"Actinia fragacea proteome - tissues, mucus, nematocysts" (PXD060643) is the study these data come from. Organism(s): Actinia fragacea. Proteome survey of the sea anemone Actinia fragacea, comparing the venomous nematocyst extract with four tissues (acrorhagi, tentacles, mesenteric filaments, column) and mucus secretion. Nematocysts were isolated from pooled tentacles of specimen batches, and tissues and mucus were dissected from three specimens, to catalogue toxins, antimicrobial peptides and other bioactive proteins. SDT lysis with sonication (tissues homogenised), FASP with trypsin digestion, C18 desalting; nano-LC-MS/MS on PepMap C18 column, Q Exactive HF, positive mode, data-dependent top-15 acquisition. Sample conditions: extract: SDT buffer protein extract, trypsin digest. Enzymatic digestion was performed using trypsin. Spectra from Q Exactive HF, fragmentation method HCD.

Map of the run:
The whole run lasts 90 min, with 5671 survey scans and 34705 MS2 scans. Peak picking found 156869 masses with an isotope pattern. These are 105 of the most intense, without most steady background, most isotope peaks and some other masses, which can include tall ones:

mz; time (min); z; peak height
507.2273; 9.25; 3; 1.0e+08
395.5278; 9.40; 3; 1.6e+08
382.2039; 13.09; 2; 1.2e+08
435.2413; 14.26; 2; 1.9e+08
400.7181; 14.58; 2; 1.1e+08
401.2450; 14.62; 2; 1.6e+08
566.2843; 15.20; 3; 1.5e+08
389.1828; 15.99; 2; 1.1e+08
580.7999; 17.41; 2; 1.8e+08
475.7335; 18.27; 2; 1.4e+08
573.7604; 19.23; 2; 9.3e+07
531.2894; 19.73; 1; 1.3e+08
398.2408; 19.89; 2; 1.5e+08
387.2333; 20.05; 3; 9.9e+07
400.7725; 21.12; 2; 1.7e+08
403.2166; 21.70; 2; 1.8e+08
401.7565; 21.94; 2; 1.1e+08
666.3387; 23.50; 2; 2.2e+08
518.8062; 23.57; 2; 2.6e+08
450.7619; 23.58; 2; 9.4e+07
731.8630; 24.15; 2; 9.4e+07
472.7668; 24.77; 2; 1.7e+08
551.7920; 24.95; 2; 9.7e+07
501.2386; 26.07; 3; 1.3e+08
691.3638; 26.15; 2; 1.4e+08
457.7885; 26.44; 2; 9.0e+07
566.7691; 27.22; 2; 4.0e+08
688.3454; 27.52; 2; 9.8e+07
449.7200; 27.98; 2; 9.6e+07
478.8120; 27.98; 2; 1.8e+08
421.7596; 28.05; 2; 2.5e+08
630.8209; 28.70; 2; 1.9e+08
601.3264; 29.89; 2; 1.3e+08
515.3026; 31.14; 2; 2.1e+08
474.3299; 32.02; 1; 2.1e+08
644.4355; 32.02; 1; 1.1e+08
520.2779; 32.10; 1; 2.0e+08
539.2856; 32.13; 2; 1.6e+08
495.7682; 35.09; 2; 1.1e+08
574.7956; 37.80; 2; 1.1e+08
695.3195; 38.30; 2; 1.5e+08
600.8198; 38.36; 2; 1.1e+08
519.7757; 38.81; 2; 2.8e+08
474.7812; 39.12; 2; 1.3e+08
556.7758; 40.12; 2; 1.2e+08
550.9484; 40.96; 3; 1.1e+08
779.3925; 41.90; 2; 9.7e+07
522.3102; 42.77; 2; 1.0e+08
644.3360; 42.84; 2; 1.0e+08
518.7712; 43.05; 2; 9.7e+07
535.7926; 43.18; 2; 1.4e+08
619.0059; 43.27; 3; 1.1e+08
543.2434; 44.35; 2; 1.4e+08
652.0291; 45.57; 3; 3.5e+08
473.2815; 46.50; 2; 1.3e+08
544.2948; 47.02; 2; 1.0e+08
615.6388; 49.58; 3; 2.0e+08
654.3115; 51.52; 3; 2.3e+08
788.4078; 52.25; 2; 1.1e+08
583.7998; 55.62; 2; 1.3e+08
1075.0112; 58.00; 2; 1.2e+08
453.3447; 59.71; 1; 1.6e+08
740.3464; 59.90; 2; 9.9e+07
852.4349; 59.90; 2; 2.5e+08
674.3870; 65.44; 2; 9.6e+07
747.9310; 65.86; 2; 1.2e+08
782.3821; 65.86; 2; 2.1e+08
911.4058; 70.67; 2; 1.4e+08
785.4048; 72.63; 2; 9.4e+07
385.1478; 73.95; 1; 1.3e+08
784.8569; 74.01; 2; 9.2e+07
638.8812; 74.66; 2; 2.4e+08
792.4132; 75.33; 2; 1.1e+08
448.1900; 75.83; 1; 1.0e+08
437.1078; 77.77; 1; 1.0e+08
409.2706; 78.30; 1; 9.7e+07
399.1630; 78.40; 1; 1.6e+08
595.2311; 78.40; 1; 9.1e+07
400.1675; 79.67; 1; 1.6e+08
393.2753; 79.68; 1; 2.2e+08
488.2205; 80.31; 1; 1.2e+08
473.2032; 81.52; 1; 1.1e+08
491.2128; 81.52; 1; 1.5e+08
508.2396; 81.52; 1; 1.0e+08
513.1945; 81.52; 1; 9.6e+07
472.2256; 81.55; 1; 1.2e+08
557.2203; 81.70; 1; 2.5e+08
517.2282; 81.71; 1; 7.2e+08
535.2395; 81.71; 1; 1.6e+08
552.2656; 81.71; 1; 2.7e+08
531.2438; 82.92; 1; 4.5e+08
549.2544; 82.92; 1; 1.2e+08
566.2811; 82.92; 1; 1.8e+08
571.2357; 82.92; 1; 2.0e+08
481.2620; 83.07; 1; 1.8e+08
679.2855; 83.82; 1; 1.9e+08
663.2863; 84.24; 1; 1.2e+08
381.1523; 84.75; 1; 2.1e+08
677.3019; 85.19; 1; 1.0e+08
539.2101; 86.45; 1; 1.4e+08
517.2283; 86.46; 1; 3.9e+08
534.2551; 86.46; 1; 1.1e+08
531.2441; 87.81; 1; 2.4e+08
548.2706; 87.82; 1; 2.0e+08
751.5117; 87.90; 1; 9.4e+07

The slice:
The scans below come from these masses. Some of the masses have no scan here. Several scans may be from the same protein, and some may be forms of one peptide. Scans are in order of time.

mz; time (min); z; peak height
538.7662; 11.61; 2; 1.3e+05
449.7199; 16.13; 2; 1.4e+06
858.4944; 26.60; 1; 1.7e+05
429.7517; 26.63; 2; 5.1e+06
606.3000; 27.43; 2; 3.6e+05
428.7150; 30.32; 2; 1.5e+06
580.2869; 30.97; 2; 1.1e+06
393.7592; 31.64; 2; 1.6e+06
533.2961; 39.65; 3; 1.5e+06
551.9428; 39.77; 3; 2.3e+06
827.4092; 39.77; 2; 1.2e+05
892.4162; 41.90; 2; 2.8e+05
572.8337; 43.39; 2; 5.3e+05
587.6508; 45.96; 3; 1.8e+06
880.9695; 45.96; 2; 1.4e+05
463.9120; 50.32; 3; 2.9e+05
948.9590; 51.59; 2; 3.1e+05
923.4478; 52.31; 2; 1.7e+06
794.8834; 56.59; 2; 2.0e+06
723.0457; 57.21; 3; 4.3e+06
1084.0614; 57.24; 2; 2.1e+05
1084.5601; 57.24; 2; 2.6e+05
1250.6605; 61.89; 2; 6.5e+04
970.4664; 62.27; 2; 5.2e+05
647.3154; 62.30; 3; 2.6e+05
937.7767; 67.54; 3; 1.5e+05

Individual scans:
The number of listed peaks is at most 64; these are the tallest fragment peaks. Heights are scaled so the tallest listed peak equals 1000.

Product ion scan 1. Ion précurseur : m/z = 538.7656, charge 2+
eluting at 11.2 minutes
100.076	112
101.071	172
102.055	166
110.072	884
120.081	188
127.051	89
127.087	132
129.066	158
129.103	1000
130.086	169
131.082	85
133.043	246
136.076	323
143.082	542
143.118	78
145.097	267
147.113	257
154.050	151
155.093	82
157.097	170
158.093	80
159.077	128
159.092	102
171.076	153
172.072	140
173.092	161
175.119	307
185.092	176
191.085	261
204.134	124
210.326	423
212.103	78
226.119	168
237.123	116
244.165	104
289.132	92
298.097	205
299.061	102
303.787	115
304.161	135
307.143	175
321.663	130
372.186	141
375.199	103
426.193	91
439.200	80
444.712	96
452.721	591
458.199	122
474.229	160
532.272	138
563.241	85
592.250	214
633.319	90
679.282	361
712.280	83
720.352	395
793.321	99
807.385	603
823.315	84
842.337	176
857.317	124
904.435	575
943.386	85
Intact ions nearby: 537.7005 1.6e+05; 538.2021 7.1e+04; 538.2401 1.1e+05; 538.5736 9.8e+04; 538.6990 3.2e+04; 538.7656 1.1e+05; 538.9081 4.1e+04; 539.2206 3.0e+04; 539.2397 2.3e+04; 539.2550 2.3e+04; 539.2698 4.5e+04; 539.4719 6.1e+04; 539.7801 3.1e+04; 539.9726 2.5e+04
Assignments: 175.119 y1 +R, 304.161 y2 +E, 532.272 y4 +VE, 633.319 y5 +T, 720.352 y6 +S, 807.385 y7 +S, 904.435 y8 +P, 452.721 y8++, 173.092 b2 +AT, 158.093 y1-NH3, 426.193 b5-H2O, 145.097 a2, 102.055 imm(E)
Candidates:
1. ATPSSTVEER: 99%
Protein: UBX domain-containing protein 4 (LOC116305074, A0A6P8IUZ8, Actinia tenebrosa)

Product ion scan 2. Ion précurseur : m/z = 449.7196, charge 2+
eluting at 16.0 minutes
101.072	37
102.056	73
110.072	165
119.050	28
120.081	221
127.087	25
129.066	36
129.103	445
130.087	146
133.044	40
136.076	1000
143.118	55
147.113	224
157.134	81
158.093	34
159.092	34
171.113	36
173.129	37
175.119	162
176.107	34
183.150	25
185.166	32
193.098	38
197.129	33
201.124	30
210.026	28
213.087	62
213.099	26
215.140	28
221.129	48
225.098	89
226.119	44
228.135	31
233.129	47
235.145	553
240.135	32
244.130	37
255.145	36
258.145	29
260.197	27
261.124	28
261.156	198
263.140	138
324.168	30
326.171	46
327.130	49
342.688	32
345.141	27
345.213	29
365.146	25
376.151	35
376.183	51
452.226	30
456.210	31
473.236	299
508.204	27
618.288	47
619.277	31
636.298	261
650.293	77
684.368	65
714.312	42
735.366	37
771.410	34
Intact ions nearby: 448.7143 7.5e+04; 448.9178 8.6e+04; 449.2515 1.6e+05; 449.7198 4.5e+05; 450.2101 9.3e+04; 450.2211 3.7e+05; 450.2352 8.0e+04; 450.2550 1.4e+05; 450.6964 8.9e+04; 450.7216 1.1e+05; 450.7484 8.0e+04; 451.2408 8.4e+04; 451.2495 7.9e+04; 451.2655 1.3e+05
Assignments: 147.113 y1 +K, 261.156 y2 +N, 376.183 y3 +D, 473.236 y4 +P, 636.298 y5 +Y, 735.366 y6 +V, 263.140 b2 +YV, 129.103 y1-H2O, 130.087 y1-NH3, 244.130 y2-NH3, 456.210 y4-NH3, 618.288 y5-H2O, 619.277 y5-NH3, 235.145 a2, 213.087 int PD, 233.129 int YP-CO, 261.124 int YP, 327.130 int PDN, 376.151 int YPD, 136.076 imm(Y)
Candidates:
1. YVYPDNK: 99%
Protein: Multifunctional fusion protein (LOC116293545, A0A6P8HW32, Actinia tenebrosa)

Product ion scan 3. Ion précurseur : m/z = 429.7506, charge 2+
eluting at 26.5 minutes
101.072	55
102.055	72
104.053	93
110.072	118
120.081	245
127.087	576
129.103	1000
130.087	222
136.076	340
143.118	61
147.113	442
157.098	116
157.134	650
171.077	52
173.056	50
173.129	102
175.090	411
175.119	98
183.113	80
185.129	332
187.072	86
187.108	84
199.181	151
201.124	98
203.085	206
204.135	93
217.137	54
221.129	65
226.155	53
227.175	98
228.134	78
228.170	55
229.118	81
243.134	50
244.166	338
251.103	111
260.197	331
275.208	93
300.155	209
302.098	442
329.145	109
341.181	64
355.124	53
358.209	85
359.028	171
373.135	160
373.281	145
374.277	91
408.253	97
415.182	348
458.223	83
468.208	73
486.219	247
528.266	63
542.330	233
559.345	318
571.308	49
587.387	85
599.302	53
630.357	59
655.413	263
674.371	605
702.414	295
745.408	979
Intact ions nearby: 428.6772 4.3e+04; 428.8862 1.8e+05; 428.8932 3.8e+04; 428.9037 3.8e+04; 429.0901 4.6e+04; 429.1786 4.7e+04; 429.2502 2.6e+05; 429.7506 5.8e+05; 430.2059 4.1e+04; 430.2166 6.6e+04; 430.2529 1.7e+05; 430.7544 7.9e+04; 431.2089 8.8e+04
Assignments: 147.113 y1 +K, 260.197 y2 +I, 373.281 y3 +L, 559.345 y5 +GE, 674.371 y6 +D, 745.408 y7 +A, 185.129 b2 +IA, 300.155 b3 +D, 486.219 b5 +GE, 599.302 b6 +L, 129.103 y1-H2O, 130.087 y1-NH3, 468.208 b5-H2O, 157.134 a2, 458.223 a5, 571.308 a6, 302.098 int DGE, 373.135 int ADGE, 415.182 int DGEL, 102.055 imm(E)
Candidates:
1. IADGELIK: 99%
Protein: Multifunctional fusion protein (LOC116293545, A0A6P8HW32, Actinia tenebrosa)

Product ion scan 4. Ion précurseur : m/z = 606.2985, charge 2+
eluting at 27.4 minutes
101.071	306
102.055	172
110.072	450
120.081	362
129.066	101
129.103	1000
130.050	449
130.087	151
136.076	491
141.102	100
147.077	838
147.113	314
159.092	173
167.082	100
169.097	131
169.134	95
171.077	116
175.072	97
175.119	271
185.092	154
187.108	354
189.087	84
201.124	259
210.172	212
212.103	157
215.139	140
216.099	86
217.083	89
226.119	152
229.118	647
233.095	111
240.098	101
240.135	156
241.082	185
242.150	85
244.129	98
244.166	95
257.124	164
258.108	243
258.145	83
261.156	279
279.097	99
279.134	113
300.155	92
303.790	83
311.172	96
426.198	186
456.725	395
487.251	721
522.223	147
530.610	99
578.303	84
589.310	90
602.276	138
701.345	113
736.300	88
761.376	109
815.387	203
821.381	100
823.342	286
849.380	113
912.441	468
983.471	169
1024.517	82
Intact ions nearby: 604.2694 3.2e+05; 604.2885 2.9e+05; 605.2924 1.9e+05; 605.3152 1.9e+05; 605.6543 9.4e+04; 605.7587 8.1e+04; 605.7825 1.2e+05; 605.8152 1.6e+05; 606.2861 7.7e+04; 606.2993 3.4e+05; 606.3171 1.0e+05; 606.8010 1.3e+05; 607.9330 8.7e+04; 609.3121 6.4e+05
Assignments: 147.113 y1 +K, 261.156 y2 +N, 487.251 y4 +PE, 602.276 y5 +D, 701.345 y6 +V, 815.387 y7 +N, 912.441 y8 +P, 456.725 y8++, 983.471 y9 +A, 229.118 b2 +ID, 300.155 b3 +A, 129.103 y1-H2O, 130.087 y1-NH3, 244.129 y2-NH3, 201.124 a2, 311.172 int PNV, 426.198 int PNVD, 102.055 imm(E)
Candidates:
1. IDAPNVDPENK: 99%
Protein: Arginine kinase-like (LOC116293837, A0A6P8HWY1, Actinia tenebrosa)

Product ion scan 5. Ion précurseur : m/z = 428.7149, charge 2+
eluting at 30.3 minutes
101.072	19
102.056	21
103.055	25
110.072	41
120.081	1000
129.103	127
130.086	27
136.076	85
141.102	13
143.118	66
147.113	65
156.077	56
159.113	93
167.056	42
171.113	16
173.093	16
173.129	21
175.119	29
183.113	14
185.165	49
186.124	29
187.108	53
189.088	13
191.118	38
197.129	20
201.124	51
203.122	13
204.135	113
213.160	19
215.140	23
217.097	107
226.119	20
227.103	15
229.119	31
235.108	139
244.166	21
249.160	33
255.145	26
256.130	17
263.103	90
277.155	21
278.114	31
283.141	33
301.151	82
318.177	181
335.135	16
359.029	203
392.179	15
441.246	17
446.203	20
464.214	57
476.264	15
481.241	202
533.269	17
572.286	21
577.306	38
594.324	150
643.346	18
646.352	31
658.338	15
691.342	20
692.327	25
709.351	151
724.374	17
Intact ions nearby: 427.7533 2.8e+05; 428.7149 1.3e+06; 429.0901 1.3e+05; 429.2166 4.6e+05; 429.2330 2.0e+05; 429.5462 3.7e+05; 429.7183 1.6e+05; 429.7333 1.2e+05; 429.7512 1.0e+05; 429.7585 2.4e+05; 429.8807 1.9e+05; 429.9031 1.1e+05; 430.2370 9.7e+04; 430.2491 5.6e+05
Assignments: 147.113 y1 +K, 204.135 y2 +G, 318.177 y3 +N, 481.241 y4 +Y, 594.324 y5 +I, 709.351 y6 +D, 263.103 b2 +FD, 129.103 y1-H2O, 130.086 y1-NH3, 186.124 y2-H2O, 187.108 y2-NH3, 301.151 y3-NH3, 464.214 y4-NH3, 691.342 y6-H2O, 692.327 y6-NH3, 235.108 a2, 201.124 int DI-CO, 229.119 int DI, 249.160 int IY-CO, 277.155 int IY, 278.114 int YN, 335.135 int YNG, 392.179 int DIY, 120.081 imm(F), 136.076 imm(Y)
Candidates:
1. FDIYNGK: 99%
Protein: Multifunctional fusion protein (LOC116293545, A0A6P8HW32, Actinia tenebrosa)

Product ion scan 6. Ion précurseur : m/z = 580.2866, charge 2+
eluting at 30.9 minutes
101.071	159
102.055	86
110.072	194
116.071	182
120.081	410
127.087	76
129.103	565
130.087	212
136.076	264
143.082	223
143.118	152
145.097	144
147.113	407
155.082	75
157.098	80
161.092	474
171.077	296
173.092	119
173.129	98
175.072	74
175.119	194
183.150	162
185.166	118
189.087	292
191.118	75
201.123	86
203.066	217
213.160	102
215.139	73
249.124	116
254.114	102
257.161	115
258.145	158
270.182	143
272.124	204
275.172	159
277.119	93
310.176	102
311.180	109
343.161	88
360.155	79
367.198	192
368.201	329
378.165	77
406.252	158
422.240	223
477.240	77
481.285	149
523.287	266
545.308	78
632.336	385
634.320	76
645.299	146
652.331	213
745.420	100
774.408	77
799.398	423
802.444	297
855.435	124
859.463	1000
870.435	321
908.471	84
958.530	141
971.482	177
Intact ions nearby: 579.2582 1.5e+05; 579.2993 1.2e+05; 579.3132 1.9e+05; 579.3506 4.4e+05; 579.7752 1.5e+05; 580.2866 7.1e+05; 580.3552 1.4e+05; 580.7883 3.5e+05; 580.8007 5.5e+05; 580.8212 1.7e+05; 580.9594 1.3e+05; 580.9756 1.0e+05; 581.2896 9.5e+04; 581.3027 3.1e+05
Assignments: 147.113 y1 +K, 275.172 y2 +Q, 422.240 y3 +F, 523.287 y4 +T, 652.331 y5 +E, 799.398 y6 +F, 870.435 y7 +A, 971.482 y8 +T, 189.087 b2 +TS, 129.103 y1-H2O, 130.087 y1-NH3, 257.161 y2-H2O, 258.145 y2-NH3, 634.320 y5-H2O, 477.240 y8-H2O++, 171.077 b2-H2O, 272.124 b3-H2O, 343.161 b4-H2O, 161.092 a2, 360.155 int FET-H2O, 378.165 int FET, 101.071 imm(Q), 102.055 imm(E), 120.081 imm(F)
Candidates:
1. TSTAFETFQK: 99%
Protein: UBX domain-containing protein 4 (LOC116305074, A0A6P8IUZ8, Actinia tenebrosa)

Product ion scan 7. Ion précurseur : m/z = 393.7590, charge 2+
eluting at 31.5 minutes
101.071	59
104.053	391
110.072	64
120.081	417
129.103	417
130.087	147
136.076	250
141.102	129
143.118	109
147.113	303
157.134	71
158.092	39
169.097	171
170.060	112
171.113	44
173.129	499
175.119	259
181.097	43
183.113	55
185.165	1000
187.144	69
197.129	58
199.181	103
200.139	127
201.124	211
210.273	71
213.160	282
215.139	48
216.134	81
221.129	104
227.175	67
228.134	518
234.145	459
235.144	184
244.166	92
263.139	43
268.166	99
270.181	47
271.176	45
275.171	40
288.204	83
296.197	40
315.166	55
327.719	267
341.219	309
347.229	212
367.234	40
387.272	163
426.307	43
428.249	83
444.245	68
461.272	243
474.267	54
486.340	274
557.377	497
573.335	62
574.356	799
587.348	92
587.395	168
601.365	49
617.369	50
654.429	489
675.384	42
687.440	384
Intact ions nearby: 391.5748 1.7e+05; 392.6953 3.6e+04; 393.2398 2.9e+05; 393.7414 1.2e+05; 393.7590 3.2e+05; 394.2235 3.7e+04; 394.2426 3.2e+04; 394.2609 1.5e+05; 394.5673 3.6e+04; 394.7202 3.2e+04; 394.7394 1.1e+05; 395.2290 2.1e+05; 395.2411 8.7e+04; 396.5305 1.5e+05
Assignments: 147.113 y1 +K, 234.145 y2 +S, 347.229 y3 +I, 461.272 y4 +N, 574.356 y5 +L, 687.440 y6 +L, 213.160 b2 +VL, 129.103 y1-H2O, 130.087 y1-NH3, 216.134 y2-H2O, 444.245 y4-NH3, 185.165 a2, 315.166 int NIS, 341.219 int LLN, 428.249 int LNIS
Candidates:
1. VLLNISK: 95%
Protein: Methionine--tRNA ligase, cytoplasmic (LOC116307821, A0A6P8J327, Actinia tenebrosa)

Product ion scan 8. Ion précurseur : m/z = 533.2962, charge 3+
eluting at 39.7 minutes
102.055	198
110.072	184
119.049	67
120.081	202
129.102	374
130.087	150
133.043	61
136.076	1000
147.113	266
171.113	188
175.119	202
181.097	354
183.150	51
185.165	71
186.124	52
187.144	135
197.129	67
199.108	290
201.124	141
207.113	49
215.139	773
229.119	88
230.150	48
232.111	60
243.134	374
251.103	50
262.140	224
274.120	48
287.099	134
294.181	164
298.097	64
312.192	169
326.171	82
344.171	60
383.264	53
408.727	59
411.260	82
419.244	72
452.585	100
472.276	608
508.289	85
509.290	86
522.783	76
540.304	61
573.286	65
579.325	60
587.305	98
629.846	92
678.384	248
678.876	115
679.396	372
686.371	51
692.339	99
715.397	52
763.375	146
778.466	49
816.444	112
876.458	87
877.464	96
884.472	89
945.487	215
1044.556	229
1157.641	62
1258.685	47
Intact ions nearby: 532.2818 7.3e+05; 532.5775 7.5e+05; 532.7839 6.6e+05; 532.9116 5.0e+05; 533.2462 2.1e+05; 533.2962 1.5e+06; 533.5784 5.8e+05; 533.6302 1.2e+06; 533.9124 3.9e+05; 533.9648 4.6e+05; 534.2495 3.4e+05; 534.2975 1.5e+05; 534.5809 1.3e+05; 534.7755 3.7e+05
Assignments: 147.113 y1 +K, 262.140 y2 +D, 472.276 y4 +PL, 587.305 y5 +D, 715.397 y6 +K, 816.444 y7 +T, 408.727 y7++, 945.487 y8 +E, 1044.556 y9 +V, 522.783 y9++, 1157.641 y10 +I, 579.325 y10++, 1258.685 y11 +T, 629.846 y11++, 452.585 y12+++ +P, 243.134 b2 +IE, 129.102 y1-H2O, 130.087 y1-NH3, 215.139 a2, 312.192 a3, 326.171 int DPL, 411.260 int PTIV, 540.304 int PTIVE, 102.055 imm(E)
Candidates:
1. IEPTIVETKDPLDK: 99%
Protein: Multifunctional fusion protein (LOC116293545, A0A6P8HW32, Actinia tenebrosa)

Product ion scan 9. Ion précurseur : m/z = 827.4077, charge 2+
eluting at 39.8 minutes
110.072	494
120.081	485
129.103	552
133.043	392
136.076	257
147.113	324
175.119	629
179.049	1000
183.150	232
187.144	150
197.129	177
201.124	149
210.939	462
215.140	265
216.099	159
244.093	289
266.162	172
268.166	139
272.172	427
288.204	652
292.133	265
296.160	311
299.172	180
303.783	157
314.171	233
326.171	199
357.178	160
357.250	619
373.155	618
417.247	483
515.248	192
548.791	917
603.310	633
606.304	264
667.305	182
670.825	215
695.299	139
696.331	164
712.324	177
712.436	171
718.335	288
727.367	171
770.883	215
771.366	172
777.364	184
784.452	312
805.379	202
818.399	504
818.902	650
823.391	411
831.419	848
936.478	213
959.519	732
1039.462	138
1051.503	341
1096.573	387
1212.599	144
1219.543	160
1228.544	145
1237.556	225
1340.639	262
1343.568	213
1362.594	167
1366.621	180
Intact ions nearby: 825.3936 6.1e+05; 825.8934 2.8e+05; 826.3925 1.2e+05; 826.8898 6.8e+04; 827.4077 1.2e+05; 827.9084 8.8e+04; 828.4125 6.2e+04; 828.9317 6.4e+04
Assignments: 175.119 y1 +R, 288.204 y2 +I, 417.247 y3 +E, 603.310 y5 +AD, 718.335 y6 +D, 831.419 y7 +L, 959.519 y8 +K, 1096.573 y9 +H, 548.791 y9++, 606.304 y10++ +D, 1340.639 y11 +E, 670.825 y11++, 727.367 y12++ +L, 770.883 y13++ +S, 314.171 b3 +(ac)-ASL, 695.299 b6 +EDH, 823.391 b7 +K, 936.478 b8 +L, 1051.503 b9 +D, 1237.556 b11 +AD, 1366.621 b12 +E, 515.248 y4-NH3, 296.160 b3-H2O, 805.379 b7-H2O, 667.305 a6, 818.399 precursor-H2O++, 818.902 precursor-NH3++, 201.124 int SL, 266.162 int HK, 110.072 imm(H)
Candidates:
1. (ac)-ASLEDHKLDADEIR: 99%
Protein: Calcyclin-binding protein (LOC116299389, A0A6P8I7D9, Actinia tenebrosa)

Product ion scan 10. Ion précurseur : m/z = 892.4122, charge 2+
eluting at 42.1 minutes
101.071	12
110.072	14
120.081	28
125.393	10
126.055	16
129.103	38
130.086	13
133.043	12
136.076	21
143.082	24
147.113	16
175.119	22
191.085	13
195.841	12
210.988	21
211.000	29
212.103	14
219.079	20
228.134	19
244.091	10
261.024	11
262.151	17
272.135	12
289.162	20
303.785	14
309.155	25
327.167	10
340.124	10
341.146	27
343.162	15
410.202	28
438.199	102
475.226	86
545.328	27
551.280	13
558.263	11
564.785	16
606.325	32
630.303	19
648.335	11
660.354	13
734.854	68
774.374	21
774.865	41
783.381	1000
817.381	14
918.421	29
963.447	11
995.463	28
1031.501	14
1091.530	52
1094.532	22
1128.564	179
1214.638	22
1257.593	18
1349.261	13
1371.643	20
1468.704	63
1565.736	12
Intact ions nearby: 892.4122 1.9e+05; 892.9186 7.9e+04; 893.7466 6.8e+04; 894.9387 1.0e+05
Assignments: 175.119 y1 +R, 289.162 y2 +N, 475.226 y4 +GE, 817.381 y7 +NID, 918.421 y8 +T, 1031.501 y9 +L, 1128.564 y10 +P, 564.785 y10++, 1257.593 y11 +E, 1371.643 y12 +N, 1468.704 y13 +P, 734.854 y13++, 1565.736 y14 +P, 783.381 y14++, 219.079 b2 +SM, 272.135 y2-NH3, 774.374 y14-H2O++, 774.865 y14-NH3++, 191.085 a2, 212.103 int PN, 228.134 int NI, 244.091 int NE, 309.155 int PPN, 341.146 int PNE, 343.162 int NID, 438.199 int PPNE, 551.280 int PNEPL, 648.335 int PPNEPL
Candidates:
1. SMPPNEPLTNIDGENR: 90%
Protein: Multifunctional fusion protein (LOC116293545, A0A6P8HW32, Actinia tenebrosa)

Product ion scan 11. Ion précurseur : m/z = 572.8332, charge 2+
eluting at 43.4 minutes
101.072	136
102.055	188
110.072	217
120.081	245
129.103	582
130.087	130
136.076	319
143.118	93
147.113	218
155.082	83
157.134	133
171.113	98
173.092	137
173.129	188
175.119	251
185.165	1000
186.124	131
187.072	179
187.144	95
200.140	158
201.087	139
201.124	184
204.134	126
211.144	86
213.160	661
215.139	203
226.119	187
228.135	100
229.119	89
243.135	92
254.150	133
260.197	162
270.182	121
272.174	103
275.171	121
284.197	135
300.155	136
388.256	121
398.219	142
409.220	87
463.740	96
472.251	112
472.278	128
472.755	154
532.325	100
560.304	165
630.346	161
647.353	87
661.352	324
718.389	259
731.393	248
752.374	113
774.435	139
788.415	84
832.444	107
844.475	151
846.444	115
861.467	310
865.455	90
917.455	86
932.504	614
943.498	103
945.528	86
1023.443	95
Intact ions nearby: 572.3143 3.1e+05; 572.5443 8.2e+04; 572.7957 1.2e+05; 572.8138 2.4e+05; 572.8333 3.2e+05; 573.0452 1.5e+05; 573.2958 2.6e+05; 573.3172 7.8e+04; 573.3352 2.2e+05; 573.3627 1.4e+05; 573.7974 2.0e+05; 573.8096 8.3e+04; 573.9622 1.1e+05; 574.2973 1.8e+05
Assignments: 147.113 y1 +K, 204.134 y2 +G, 275.171 y3 +A, 388.256 y4 +L, 560.304 y6 +GD, 661.352 y7 +T, 774.435 y8 +L, 861.467 y9 +S, 932.504 y10 +A, 213.160 b2 +VL, 284.197 b3 +A, 129.103 y1-H2O, 130.087 y1-NH3, 186.124 y2-H2O, 185.165 a2, 300.155 int DLA
Candidates:
1. VLASLTGDLAGK: 99%
Protein: Arginine kinase-like (LOC116293837, A0A6P8HWY1, Actinia tenebrosa)

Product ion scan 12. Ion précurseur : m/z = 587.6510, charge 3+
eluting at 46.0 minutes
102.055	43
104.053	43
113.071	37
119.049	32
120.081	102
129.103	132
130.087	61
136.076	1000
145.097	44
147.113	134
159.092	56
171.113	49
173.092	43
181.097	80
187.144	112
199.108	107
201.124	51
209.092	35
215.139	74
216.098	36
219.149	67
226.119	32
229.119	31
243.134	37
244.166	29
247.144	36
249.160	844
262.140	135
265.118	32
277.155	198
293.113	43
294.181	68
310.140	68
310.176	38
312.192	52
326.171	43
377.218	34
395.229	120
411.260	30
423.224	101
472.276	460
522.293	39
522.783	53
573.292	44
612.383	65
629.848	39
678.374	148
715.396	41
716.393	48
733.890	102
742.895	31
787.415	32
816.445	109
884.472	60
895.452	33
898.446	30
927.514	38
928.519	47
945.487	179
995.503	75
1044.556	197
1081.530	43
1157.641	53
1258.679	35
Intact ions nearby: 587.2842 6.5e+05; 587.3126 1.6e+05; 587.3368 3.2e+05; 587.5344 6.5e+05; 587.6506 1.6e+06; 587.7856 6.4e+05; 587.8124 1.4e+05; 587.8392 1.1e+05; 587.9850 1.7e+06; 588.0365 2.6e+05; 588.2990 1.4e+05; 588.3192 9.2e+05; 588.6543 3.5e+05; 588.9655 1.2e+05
Relative to scan 8, this peptide measures about 163.06 Da heavier. The peaks in common include that scan's y2, y4, y6, y9, y9++, y10, y11 and y11++.
Assignments: 147.113 y1 +K, 262.140 y2 +D, 472.276 y4 +PL, 715.396 y6 +KD, 1044.556 y9 +VET, 522.783 y9++, 1157.641 y10 +I, 1258.679 y11 +T, 629.848 y11++, 678.374 y12++ +P, 742.895 y13++ +E, 277.155 b2 +YI, 816.445 b7, 945.487 b8 +E, 129.103 y1-H2O, 130.087 y1-NH3, 733.890 y13-H2O++, 249.160 a2, 171.113 int PT-CO, 181.097 int PT-H2O, 187.144 int TI-CO, 199.108 int PT, 201.124 int VE-CO, 215.139 int TI, 229.119 int VE, 243.134 int IE, 294.181 int PTI-H2O, 312.192 int PTI, 326.171 int DPL, 411.260 int PTIV, 102.055 imm(E), 136.076 imm(Y)
Candidates:
1. YIEPTIVETKDPLDK: 99%
Protein: Multifunctional fusion protein (LOC116293545, A0A6P8HW32, Actinia tenebrosa)

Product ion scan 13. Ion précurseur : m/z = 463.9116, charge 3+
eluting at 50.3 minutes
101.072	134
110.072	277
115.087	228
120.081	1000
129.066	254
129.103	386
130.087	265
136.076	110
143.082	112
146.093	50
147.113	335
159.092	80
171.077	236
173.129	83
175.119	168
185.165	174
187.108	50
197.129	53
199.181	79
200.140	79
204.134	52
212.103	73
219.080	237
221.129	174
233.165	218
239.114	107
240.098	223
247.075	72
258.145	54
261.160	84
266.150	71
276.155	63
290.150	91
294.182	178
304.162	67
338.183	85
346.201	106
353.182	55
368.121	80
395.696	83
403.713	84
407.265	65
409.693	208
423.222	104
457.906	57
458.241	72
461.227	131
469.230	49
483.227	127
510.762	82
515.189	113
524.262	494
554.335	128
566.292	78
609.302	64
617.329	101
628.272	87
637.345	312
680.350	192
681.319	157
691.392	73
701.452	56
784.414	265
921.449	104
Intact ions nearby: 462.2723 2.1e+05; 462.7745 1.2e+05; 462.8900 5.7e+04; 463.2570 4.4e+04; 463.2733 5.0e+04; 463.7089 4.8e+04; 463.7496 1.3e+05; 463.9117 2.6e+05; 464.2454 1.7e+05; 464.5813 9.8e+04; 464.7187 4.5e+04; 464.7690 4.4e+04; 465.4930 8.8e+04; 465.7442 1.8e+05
Assignments: 147.113 y1 +K, 294.182 y2 +F, 407.265 y3 +L, 204.134 y3++, 554.335 y4 +F, 691.392 y5 +H, 346.201 y5++, 403.713 y6++ +D, 921.449 y7 +D, 461.227 y7++, 510.762 y8++ +V, 129.103 y1-H2O, 130.087 y1-NH3, 239.114 b2-H2O, 240.098 b2-NH3, 353.182 b3-NH3, 566.292 b5-H2O, 681.319 b6-H2O, 409.693 b7-H2O++, 483.227 b8-H2O++, 101.072 a1, 457.906 precursor-H2O+++, 233.165 int FL-CO, 261.160 int FL, 368.121 int DDH, 515.189 int DDHF, 110.072 imm(H), 120.081 imm(F), 458.241 precursor-H2O+++ iso1
Candidates:
1. QQLVDDHFLFK: 99%
Protein: Arginine kinase-like (LOC116293837, A0A6P8HWY1, Actinia tenebrosa)

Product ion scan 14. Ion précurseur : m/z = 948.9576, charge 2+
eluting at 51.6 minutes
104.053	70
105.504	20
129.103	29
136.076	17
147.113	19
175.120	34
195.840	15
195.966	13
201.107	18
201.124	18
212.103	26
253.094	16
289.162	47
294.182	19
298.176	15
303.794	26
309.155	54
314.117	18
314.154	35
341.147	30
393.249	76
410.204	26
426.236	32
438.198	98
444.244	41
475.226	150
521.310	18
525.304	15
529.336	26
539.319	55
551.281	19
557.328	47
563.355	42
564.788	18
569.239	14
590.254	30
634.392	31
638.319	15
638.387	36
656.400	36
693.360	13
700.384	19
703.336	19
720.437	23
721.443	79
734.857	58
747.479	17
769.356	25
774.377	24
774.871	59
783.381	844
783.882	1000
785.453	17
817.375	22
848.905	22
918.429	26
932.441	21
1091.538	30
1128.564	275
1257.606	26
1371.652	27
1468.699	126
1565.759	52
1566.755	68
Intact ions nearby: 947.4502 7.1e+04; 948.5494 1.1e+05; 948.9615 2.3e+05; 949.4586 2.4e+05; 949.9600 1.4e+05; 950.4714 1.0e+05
Relative to scan 10, the neutral mass is about 113.09 Da heavier. The peaks in common include scan 10's y10, y10++, y11, y12, y13, y13++, y14 and y14++.
Assignments: 175.120 y1 +R, 289.162 y2 +N, 475.226 y4 +GE, 590.254 y5 +D, 703.336 y6 +I, 817.375 y7 +N, 918.429 y8 +T, 1128.564 y10 +PL, 564.788 y10++, 1257.606 y11 +E, 1371.652 y12 +N, 1468.699 y13 +P, 734.857 y13++, 1565.759 y14 +P, 783.381 y14++, 848.905 y15++ +M, 201.124 b2 +LS, 769.356 b7, 774.377 y14-H2O++, 774.871 y14-NH3++, 314.154 b3-H2O, 212.103 int PN, 309.155 int PPN, 341.147 int PNE, 426.236 int PLTN, 438.198 int PPNE, 539.319 int PLTNI, 551.281 int PNEPL, 104.053 imm(M), 783.882 y14++ iso1, 1566.755 y14 iso1
Candidates:
1. LSMPPNEPLTNIDGENR: 99%
Protein: Multifunctional fusion protein (LOC116293545, A0A6P8HW32, Actinia tenebrosa)

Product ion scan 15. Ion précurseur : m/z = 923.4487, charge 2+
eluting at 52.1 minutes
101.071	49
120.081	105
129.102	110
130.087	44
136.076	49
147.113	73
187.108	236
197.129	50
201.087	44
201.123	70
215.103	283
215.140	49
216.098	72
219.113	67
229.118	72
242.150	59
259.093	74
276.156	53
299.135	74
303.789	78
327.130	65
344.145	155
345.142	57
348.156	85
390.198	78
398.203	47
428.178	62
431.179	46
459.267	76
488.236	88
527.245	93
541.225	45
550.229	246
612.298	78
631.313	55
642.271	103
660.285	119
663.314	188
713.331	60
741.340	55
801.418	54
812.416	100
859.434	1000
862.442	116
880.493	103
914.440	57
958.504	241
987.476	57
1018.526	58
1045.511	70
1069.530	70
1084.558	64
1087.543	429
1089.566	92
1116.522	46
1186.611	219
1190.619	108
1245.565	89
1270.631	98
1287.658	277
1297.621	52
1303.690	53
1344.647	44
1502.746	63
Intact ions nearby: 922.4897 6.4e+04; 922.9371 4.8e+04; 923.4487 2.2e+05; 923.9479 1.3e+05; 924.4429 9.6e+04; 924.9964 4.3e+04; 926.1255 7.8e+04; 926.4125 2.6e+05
Assignments: 147.113 y1 +K, 276.156 y2 +E, 390.198 y4 +GG, 550.229 y5 +C(cam), 663.314 y6 +I, 859.434 y8 +PV, 958.504 y9 +V, 1087.543 y10 +E, 1186.611 y11 +V, 1287.658 y12 +T, 1502.746 y14 +SQ, 215.103 b2 +DV, 344.145 b3 +E, 431.179 b4 +S, 660.285 b6 +QT, 129.102 y1-H2O, 130.087 y1-NH3, 1069.530 y10-H2O, 1270.631 y12-NH3, 541.225 b5-H2O, 642.271 b6-H2O, 741.340 b7-H2O, 187.108 a2, 914.440 precursor-H2O++, 197.129 int VP, 201.123 int TV, 216.098 int SQ, 229.118 int VE, 327.130 int ESQ-H2O, 345.142 int ESQ, 101.071 imm(Q)
Candidates:
1. DVESQTVEVPVIC(cam)GGEK: 99%
Protein: Multifunctional fusion protein (LOC116293545, A0A6P8HW32, Actinia tenebrosa)

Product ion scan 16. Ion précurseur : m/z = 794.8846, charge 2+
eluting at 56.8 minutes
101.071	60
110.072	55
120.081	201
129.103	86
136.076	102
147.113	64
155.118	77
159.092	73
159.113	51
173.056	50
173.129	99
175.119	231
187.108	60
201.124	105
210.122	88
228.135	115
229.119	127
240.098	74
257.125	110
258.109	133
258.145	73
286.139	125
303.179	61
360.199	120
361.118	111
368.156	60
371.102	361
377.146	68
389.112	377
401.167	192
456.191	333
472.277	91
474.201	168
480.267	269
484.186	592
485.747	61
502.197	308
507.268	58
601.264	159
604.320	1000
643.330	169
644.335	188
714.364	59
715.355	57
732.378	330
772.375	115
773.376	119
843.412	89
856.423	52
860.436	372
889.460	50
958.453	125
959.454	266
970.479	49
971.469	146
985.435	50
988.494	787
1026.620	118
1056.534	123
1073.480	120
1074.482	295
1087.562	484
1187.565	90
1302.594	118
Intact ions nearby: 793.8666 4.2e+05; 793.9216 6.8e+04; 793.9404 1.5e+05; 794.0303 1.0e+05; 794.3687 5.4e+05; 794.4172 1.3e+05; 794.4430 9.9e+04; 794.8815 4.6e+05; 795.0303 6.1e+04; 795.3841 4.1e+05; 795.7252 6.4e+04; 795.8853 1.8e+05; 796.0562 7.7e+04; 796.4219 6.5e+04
Assignments: 175.119 y1 +R, 303.179 y3 +GA, 360.199 y4 +G, 507.268 y5 +F, 604.320 y6 +P, 732.378 y7 +Q, 860.436 y8 +Q, 988.494 y9 +Q, 1087.562 y10 +V, 389.112 b4, 502.197 b5 +I, 601.264 b6 +V, 985.435 b9 +QQQ, 715.355 y7-NH3, 843.412 y8-NH3, 971.469 y9-NH3, 371.102 b4-H2O, 484.186 b5-H2O, 361.118 a4, 474.201 a5, 173.129 int SI-CO, 201.124 int SI, 228.135 int VQ, 257.125 int QQ, 258.145 int GSI, 101.071 imm(Q), 120.081 imm(F)
Candidates:
1. C(pyrocam)TGSIVQQQPFGGAR: 70%
2. other: 30%
Protein: Multifunctional fusion protein (LOC116293545, A0A6P8HW32, Actinia tenebrosa), if the peptide is right

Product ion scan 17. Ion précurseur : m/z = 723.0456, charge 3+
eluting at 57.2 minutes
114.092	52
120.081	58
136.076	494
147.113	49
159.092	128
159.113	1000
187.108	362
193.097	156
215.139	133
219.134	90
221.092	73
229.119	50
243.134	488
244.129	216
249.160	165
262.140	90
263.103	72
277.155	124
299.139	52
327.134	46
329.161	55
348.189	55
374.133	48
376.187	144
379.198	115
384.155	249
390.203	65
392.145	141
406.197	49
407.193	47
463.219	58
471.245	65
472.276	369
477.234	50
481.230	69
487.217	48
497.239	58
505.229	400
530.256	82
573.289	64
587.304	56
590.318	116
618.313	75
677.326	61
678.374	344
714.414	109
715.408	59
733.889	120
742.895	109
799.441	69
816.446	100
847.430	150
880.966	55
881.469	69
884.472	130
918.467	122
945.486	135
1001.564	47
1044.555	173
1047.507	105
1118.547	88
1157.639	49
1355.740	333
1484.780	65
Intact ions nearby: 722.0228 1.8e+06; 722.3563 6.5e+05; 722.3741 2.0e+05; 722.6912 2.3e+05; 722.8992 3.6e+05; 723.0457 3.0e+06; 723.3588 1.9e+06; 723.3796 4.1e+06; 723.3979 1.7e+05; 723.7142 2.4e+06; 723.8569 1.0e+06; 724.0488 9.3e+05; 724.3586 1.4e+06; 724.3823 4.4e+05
Against scan 12, the neutral mass is about 406.18 Da heavier. Shared peaks include that scan's y1, y2, y4, y9, y10, y12++ and y13++.
Assignments: 147.113 y1 +K, 262.140 y2 +D, 472.276 y4 +PL, 587.304 y5 +D, 816.446 y7 +TK, 945.486 y8 +E, 1044.555 y9 +V, 1157.639 y10 +I, 1355.740 y12 +PT, 678.374 y12++, 1484.780 y13 +E, 742.895 y13++, 799.441 y14++ +I, 880.966 y15++ +Y, 187.108 b2 +SV, 244.129 b3 +G, 407.193 b4 +Y, 733.889 y13-H2O++, 159.113 a2, 379.198 a4, 193.097 int GY-CO, 215.139 int TI, 221.092 int GY, 229.119 int VE, 243.134 int IE, 249.160 int YI-CO, 277.155 int YI, 299.139 int YY-CO, 327.134 int YY, 384.155 int GYY, 406.197 int YIE, 497.239 int GYYI, 136.076 imm(Y), 881.469 y15++ iso1
Candidates:
1. SVGYYIEPTIVETKDPLDK: 99%
Protein: Multifunctional fusion protein (LOC116293545, A0A6P8HW32, Actinia tenebrosa)

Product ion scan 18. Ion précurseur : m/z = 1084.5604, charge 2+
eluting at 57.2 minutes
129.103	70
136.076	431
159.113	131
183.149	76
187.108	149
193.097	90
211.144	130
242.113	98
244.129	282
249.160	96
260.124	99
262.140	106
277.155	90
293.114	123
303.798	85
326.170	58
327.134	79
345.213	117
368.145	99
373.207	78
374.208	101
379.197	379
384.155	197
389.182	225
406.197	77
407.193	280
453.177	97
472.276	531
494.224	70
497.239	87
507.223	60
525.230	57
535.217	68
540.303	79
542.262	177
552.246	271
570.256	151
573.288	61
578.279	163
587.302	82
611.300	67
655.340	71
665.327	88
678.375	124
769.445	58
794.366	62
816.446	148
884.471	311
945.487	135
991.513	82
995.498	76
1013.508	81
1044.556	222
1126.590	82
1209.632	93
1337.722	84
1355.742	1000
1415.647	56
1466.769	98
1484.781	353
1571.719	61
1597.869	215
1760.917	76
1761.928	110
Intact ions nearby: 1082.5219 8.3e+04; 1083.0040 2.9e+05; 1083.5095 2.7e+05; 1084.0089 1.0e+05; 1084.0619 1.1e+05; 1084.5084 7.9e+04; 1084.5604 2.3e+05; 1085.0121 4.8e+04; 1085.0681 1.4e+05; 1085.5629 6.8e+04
Assignments: 262.140 y2 +DK, 472.276 y4 +PL, 587.302 y5 +D, 816.446 y7 +TK, 945.487 y8 +E, 1044.556 y9 +V, 1355.742 y12 +PTI, 678.375 y12++, 1484.781 y13 +E, 1597.869 y14 +I, 1760.917 y15 +Y, 187.108 b2 +SV, 244.129 b3 +G, 407.193 b4 +Y, 570.256 b5 +Y, 129.103 y1-H2O, 1337.722 y12-H2O, 1466.769 y13-H2O, 389.182 b4-H2O, 552.246 b5-H2O, 665.327 b6-H2O, 794.366 b7-H2O, 159.113 a2, 379.197 a4, 542.262 a5, 183.149 int PL-CO, 211.144 int PL, 249.160 int YI-CO, 277.155 int YI, 326.170 int DPL, 327.134 int YY, 384.155 int GYY, 406.197 int YIE, 497.239 int GYYI, 540.303 int PTIVE, 136.076 imm(Y), 1761.928 y15 iso1
Candidates:
1. SVGYYIEPTIVETKDPLDK at M+1: 99%
Protein: Multifunctional fusion protein (LOC116293545, A0A6P8HW32, Actinia tenebrosa)

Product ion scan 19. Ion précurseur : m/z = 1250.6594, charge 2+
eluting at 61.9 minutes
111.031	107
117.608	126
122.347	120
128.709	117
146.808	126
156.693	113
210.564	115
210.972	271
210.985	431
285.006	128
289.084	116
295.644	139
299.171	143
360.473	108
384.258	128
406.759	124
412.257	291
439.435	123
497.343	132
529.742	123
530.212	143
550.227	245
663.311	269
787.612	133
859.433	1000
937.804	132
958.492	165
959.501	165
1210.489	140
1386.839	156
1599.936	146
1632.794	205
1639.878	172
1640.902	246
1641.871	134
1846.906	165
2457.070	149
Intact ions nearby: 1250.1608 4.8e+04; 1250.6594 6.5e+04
Assignments: 550.227 y5, 663.311 y6 +I, 859.433 y8 +PV, 958.492 y9 +V, 412.257 b4, 1639.878 b15, 384.258 a4, 299.171 int LNA, 959.501 y9 iso1
Candidates:
1. LLNAIKDVESQTVEVPVIC(cam)GGEK at M+2: 45%
2. LLNAIKDVESQ(deam)TVEVPVIC(cam)GGEK at M+1: 15%
3. other: 40%
Protein: Multifunctional fusion protein (LOC116293545, A0A6P8HW32, Actinia tenebrosa), if the peptide is right

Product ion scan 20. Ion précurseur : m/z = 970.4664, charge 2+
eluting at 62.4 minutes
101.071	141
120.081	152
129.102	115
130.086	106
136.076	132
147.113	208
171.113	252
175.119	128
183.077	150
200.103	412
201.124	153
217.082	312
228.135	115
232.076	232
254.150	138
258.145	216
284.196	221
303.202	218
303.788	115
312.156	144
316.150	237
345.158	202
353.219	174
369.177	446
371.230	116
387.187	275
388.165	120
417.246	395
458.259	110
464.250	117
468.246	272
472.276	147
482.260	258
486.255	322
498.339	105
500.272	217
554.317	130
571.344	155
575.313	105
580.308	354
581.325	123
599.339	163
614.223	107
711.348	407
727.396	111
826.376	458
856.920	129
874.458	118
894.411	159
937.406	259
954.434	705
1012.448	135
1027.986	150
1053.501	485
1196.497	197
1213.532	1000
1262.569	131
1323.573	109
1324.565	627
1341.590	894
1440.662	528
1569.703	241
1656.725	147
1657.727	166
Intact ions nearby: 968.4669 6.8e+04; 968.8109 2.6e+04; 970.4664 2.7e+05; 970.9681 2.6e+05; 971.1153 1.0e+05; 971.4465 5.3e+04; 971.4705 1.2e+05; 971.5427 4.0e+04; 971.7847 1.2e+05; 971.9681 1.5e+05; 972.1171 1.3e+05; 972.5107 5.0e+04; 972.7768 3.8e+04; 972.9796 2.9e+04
Assignments: 147.113 y1 +K, 303.202 y3 +GV, 417.246 y4 +N, 580.308 y5 +Y, 711.348 y6 +M, 826.376 y7 +D, 954.434 y8 +Q, 1053.501 y9 +V, 1213.532 y10 +C(cam), 1341.590 y11 +Q, 1440.662 y12 +V, 1569.703 y13 +E, 1656.725 y14 +S, 171.113 b2 +LG, 284.196 b3 +L, 371.230 b4 +S, 500.272 b5 +E, 599.339 b6 +V, 727.396 b7 +Q, 129.102 y1-H2O, 130.086 y1-NH3, 937.406 y8-NH3, 1196.497 y10-NH3, 1323.573 y11-H2O, 1324.565 y11-NH3, 353.219 b4-H2O, 482.260 b5-H2O, 581.325 b6-H2O, 472.276 a5, 571.344 a6, 201.124 int LS, 217.082 int SE, 228.135 int VQ, 258.145 int GLS, 316.150 int SEV, 387.187 int GLSE, 388.165 int VQC(cam), 101.071 imm(Q), 136.076 imm(Y), 1657.727 y14 iso1
Candidates:
1. LGLSEVQC(cam)VQDMYNGVK: 99%
Protein: Arginine kinase-like (LOC116293837, A0A6P8HWY1, Actinia tenebrosa)

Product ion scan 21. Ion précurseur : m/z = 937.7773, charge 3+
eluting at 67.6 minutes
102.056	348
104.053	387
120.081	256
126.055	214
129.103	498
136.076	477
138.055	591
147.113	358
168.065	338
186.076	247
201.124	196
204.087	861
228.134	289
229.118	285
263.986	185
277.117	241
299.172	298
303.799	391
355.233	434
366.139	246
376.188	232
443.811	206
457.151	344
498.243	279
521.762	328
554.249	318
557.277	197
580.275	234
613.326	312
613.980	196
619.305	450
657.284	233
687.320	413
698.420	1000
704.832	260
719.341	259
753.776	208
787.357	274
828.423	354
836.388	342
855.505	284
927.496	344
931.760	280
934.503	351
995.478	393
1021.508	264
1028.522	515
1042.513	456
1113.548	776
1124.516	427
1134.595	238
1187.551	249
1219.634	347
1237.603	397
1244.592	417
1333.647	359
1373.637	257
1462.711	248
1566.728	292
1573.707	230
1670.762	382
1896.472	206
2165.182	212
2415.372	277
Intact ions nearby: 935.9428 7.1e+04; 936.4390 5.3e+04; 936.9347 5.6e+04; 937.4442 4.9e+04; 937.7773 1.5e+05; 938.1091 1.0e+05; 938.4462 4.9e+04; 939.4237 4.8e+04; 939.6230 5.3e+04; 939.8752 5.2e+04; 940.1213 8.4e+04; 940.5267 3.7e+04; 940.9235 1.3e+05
Assignments: nothing assigned
Candidates: not identified

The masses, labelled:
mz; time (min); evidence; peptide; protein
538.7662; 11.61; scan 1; ATPSSTVEER; UBX domain-containing protein 4 (A0A6P8IUZ8)
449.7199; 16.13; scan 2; YVYPDNK; Multifunctional fusion protein (A0A6P8HW32)
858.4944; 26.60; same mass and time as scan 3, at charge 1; IADGELIK; Multifunctional fusion protein (A0A6P8HW32)
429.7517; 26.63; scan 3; IADGELIK; Multifunctional fusion protein (A0A6P8HW32)
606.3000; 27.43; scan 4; IDAPNVDPENK; Arginine kinase-like (A0A6P8HWY1)
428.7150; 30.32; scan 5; FDIYNGK; Multifunctional fusion protein (A0A6P8HW32)
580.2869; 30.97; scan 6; TSTAFETFQK; UBX domain-containing protein 4 (A0A6P8IUZ8)
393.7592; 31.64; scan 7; VLLNISK; Methionine--tRNA ligase, cytoplasmic (A0A6P8J327)
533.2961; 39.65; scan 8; IEPTIVETKDPLDK; Multifunctional fusion protein (A0A6P8HW32)
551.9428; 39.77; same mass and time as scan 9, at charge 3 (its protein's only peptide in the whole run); (ac)-ASLEDHKLDADEIR; Calcyclin-binding protein (A0A6P8I7D9) (rests on one peptide)
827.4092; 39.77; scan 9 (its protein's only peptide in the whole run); (ac)-ASLEDHKLDADEIR; Calcyclin-binding protein (A0A6P8I7D9) (rests on one peptide)
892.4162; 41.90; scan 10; SMPPNEPLTNIDGENR; Multifunctional fusion protein (A0A6P8HW32)
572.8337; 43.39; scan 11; VLASLTGDLAGK; Arginine kinase-like (A0A6P8HWY1)
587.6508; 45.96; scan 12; YIEPTIVETKDPLDK; Multifunctional fusion protein (A0A6P8HW32)
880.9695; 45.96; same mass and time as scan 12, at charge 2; YIEPTIVETKDPLDK; Multifunctional fusion protein (A0A6P8HW32)
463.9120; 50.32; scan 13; QQLVDDHFLFK; Arginine kinase-like (A0A6P8HWY1)
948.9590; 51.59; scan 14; LSMPPNEPLTNIDGENR; Multifunctional fusion protein (A0A6P8HW32)
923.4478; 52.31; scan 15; DVESQTVEVPVIC(cam)GGEK; Multifunctional fusion protein (A0A6P8HW32)
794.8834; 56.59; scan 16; C(pyrocam)TGSIVQQQPFGGAR (uncertain); Multifunctional fusion protein (A0A6P8HW32), if the peptide is right
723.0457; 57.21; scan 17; SVGYYIEPTIVETKDPLDK; Multifunctional fusion protein (A0A6P8HW32)
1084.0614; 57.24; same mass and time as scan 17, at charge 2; SVGYYIEPTIVETKDPLDK; Multifunctional fusion protein (A0A6P8HW32)
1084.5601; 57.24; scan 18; SVGYYIEPTIVETKDPLDK at M+1; Multifunctional fusion protein (A0A6P8HW32)
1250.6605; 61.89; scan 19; LLNAIKDVESQTVEVPVIC(cam)GGEK at M+2 (only a guess); Multifunctional fusion protein (A0A6P8HW32), if the peptide is right
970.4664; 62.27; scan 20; LGLSEVQC(cam)VQDMYNGVK; Arginine kinase-like (A0A6P8HWY1)
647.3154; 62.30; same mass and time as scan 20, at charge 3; LGLSEVQC(cam)VQDMYNGVK; Arginine kinase-like (A0A6P8HWY1)
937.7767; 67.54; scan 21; unassigned; -

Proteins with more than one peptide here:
- Scans 1 and 6: 2 peptides of UBX domain-containing protein 4 (LOC116305074, A0A6P8IUZ8, Actinia tenebrosa). These scans cover residues 107-116 and 139-148 of its 457 residues.
- Scans 2, 3, 5, 8, 10, 12, 14, 15, 17 and 18: 9 peptides of Multifunctional fusion protein (LOC116293545, A0A6P8HW32, Actinia tenebrosa). These scans cover residues 21-37, 46-62, 86-93, 162-168, 415-433 and 447-453 of its 554 residues. Scans 16 and 19 may belong here too.
- Scans 4, 11, 13 and 20: 4 peptides of Arginine kinase-like (LOC116293837, A0A6P8HWY1, Actinia tenebrosa). These scans cover residues 131-141, 202-212, 286-302 and 737-748 of its 841 residues.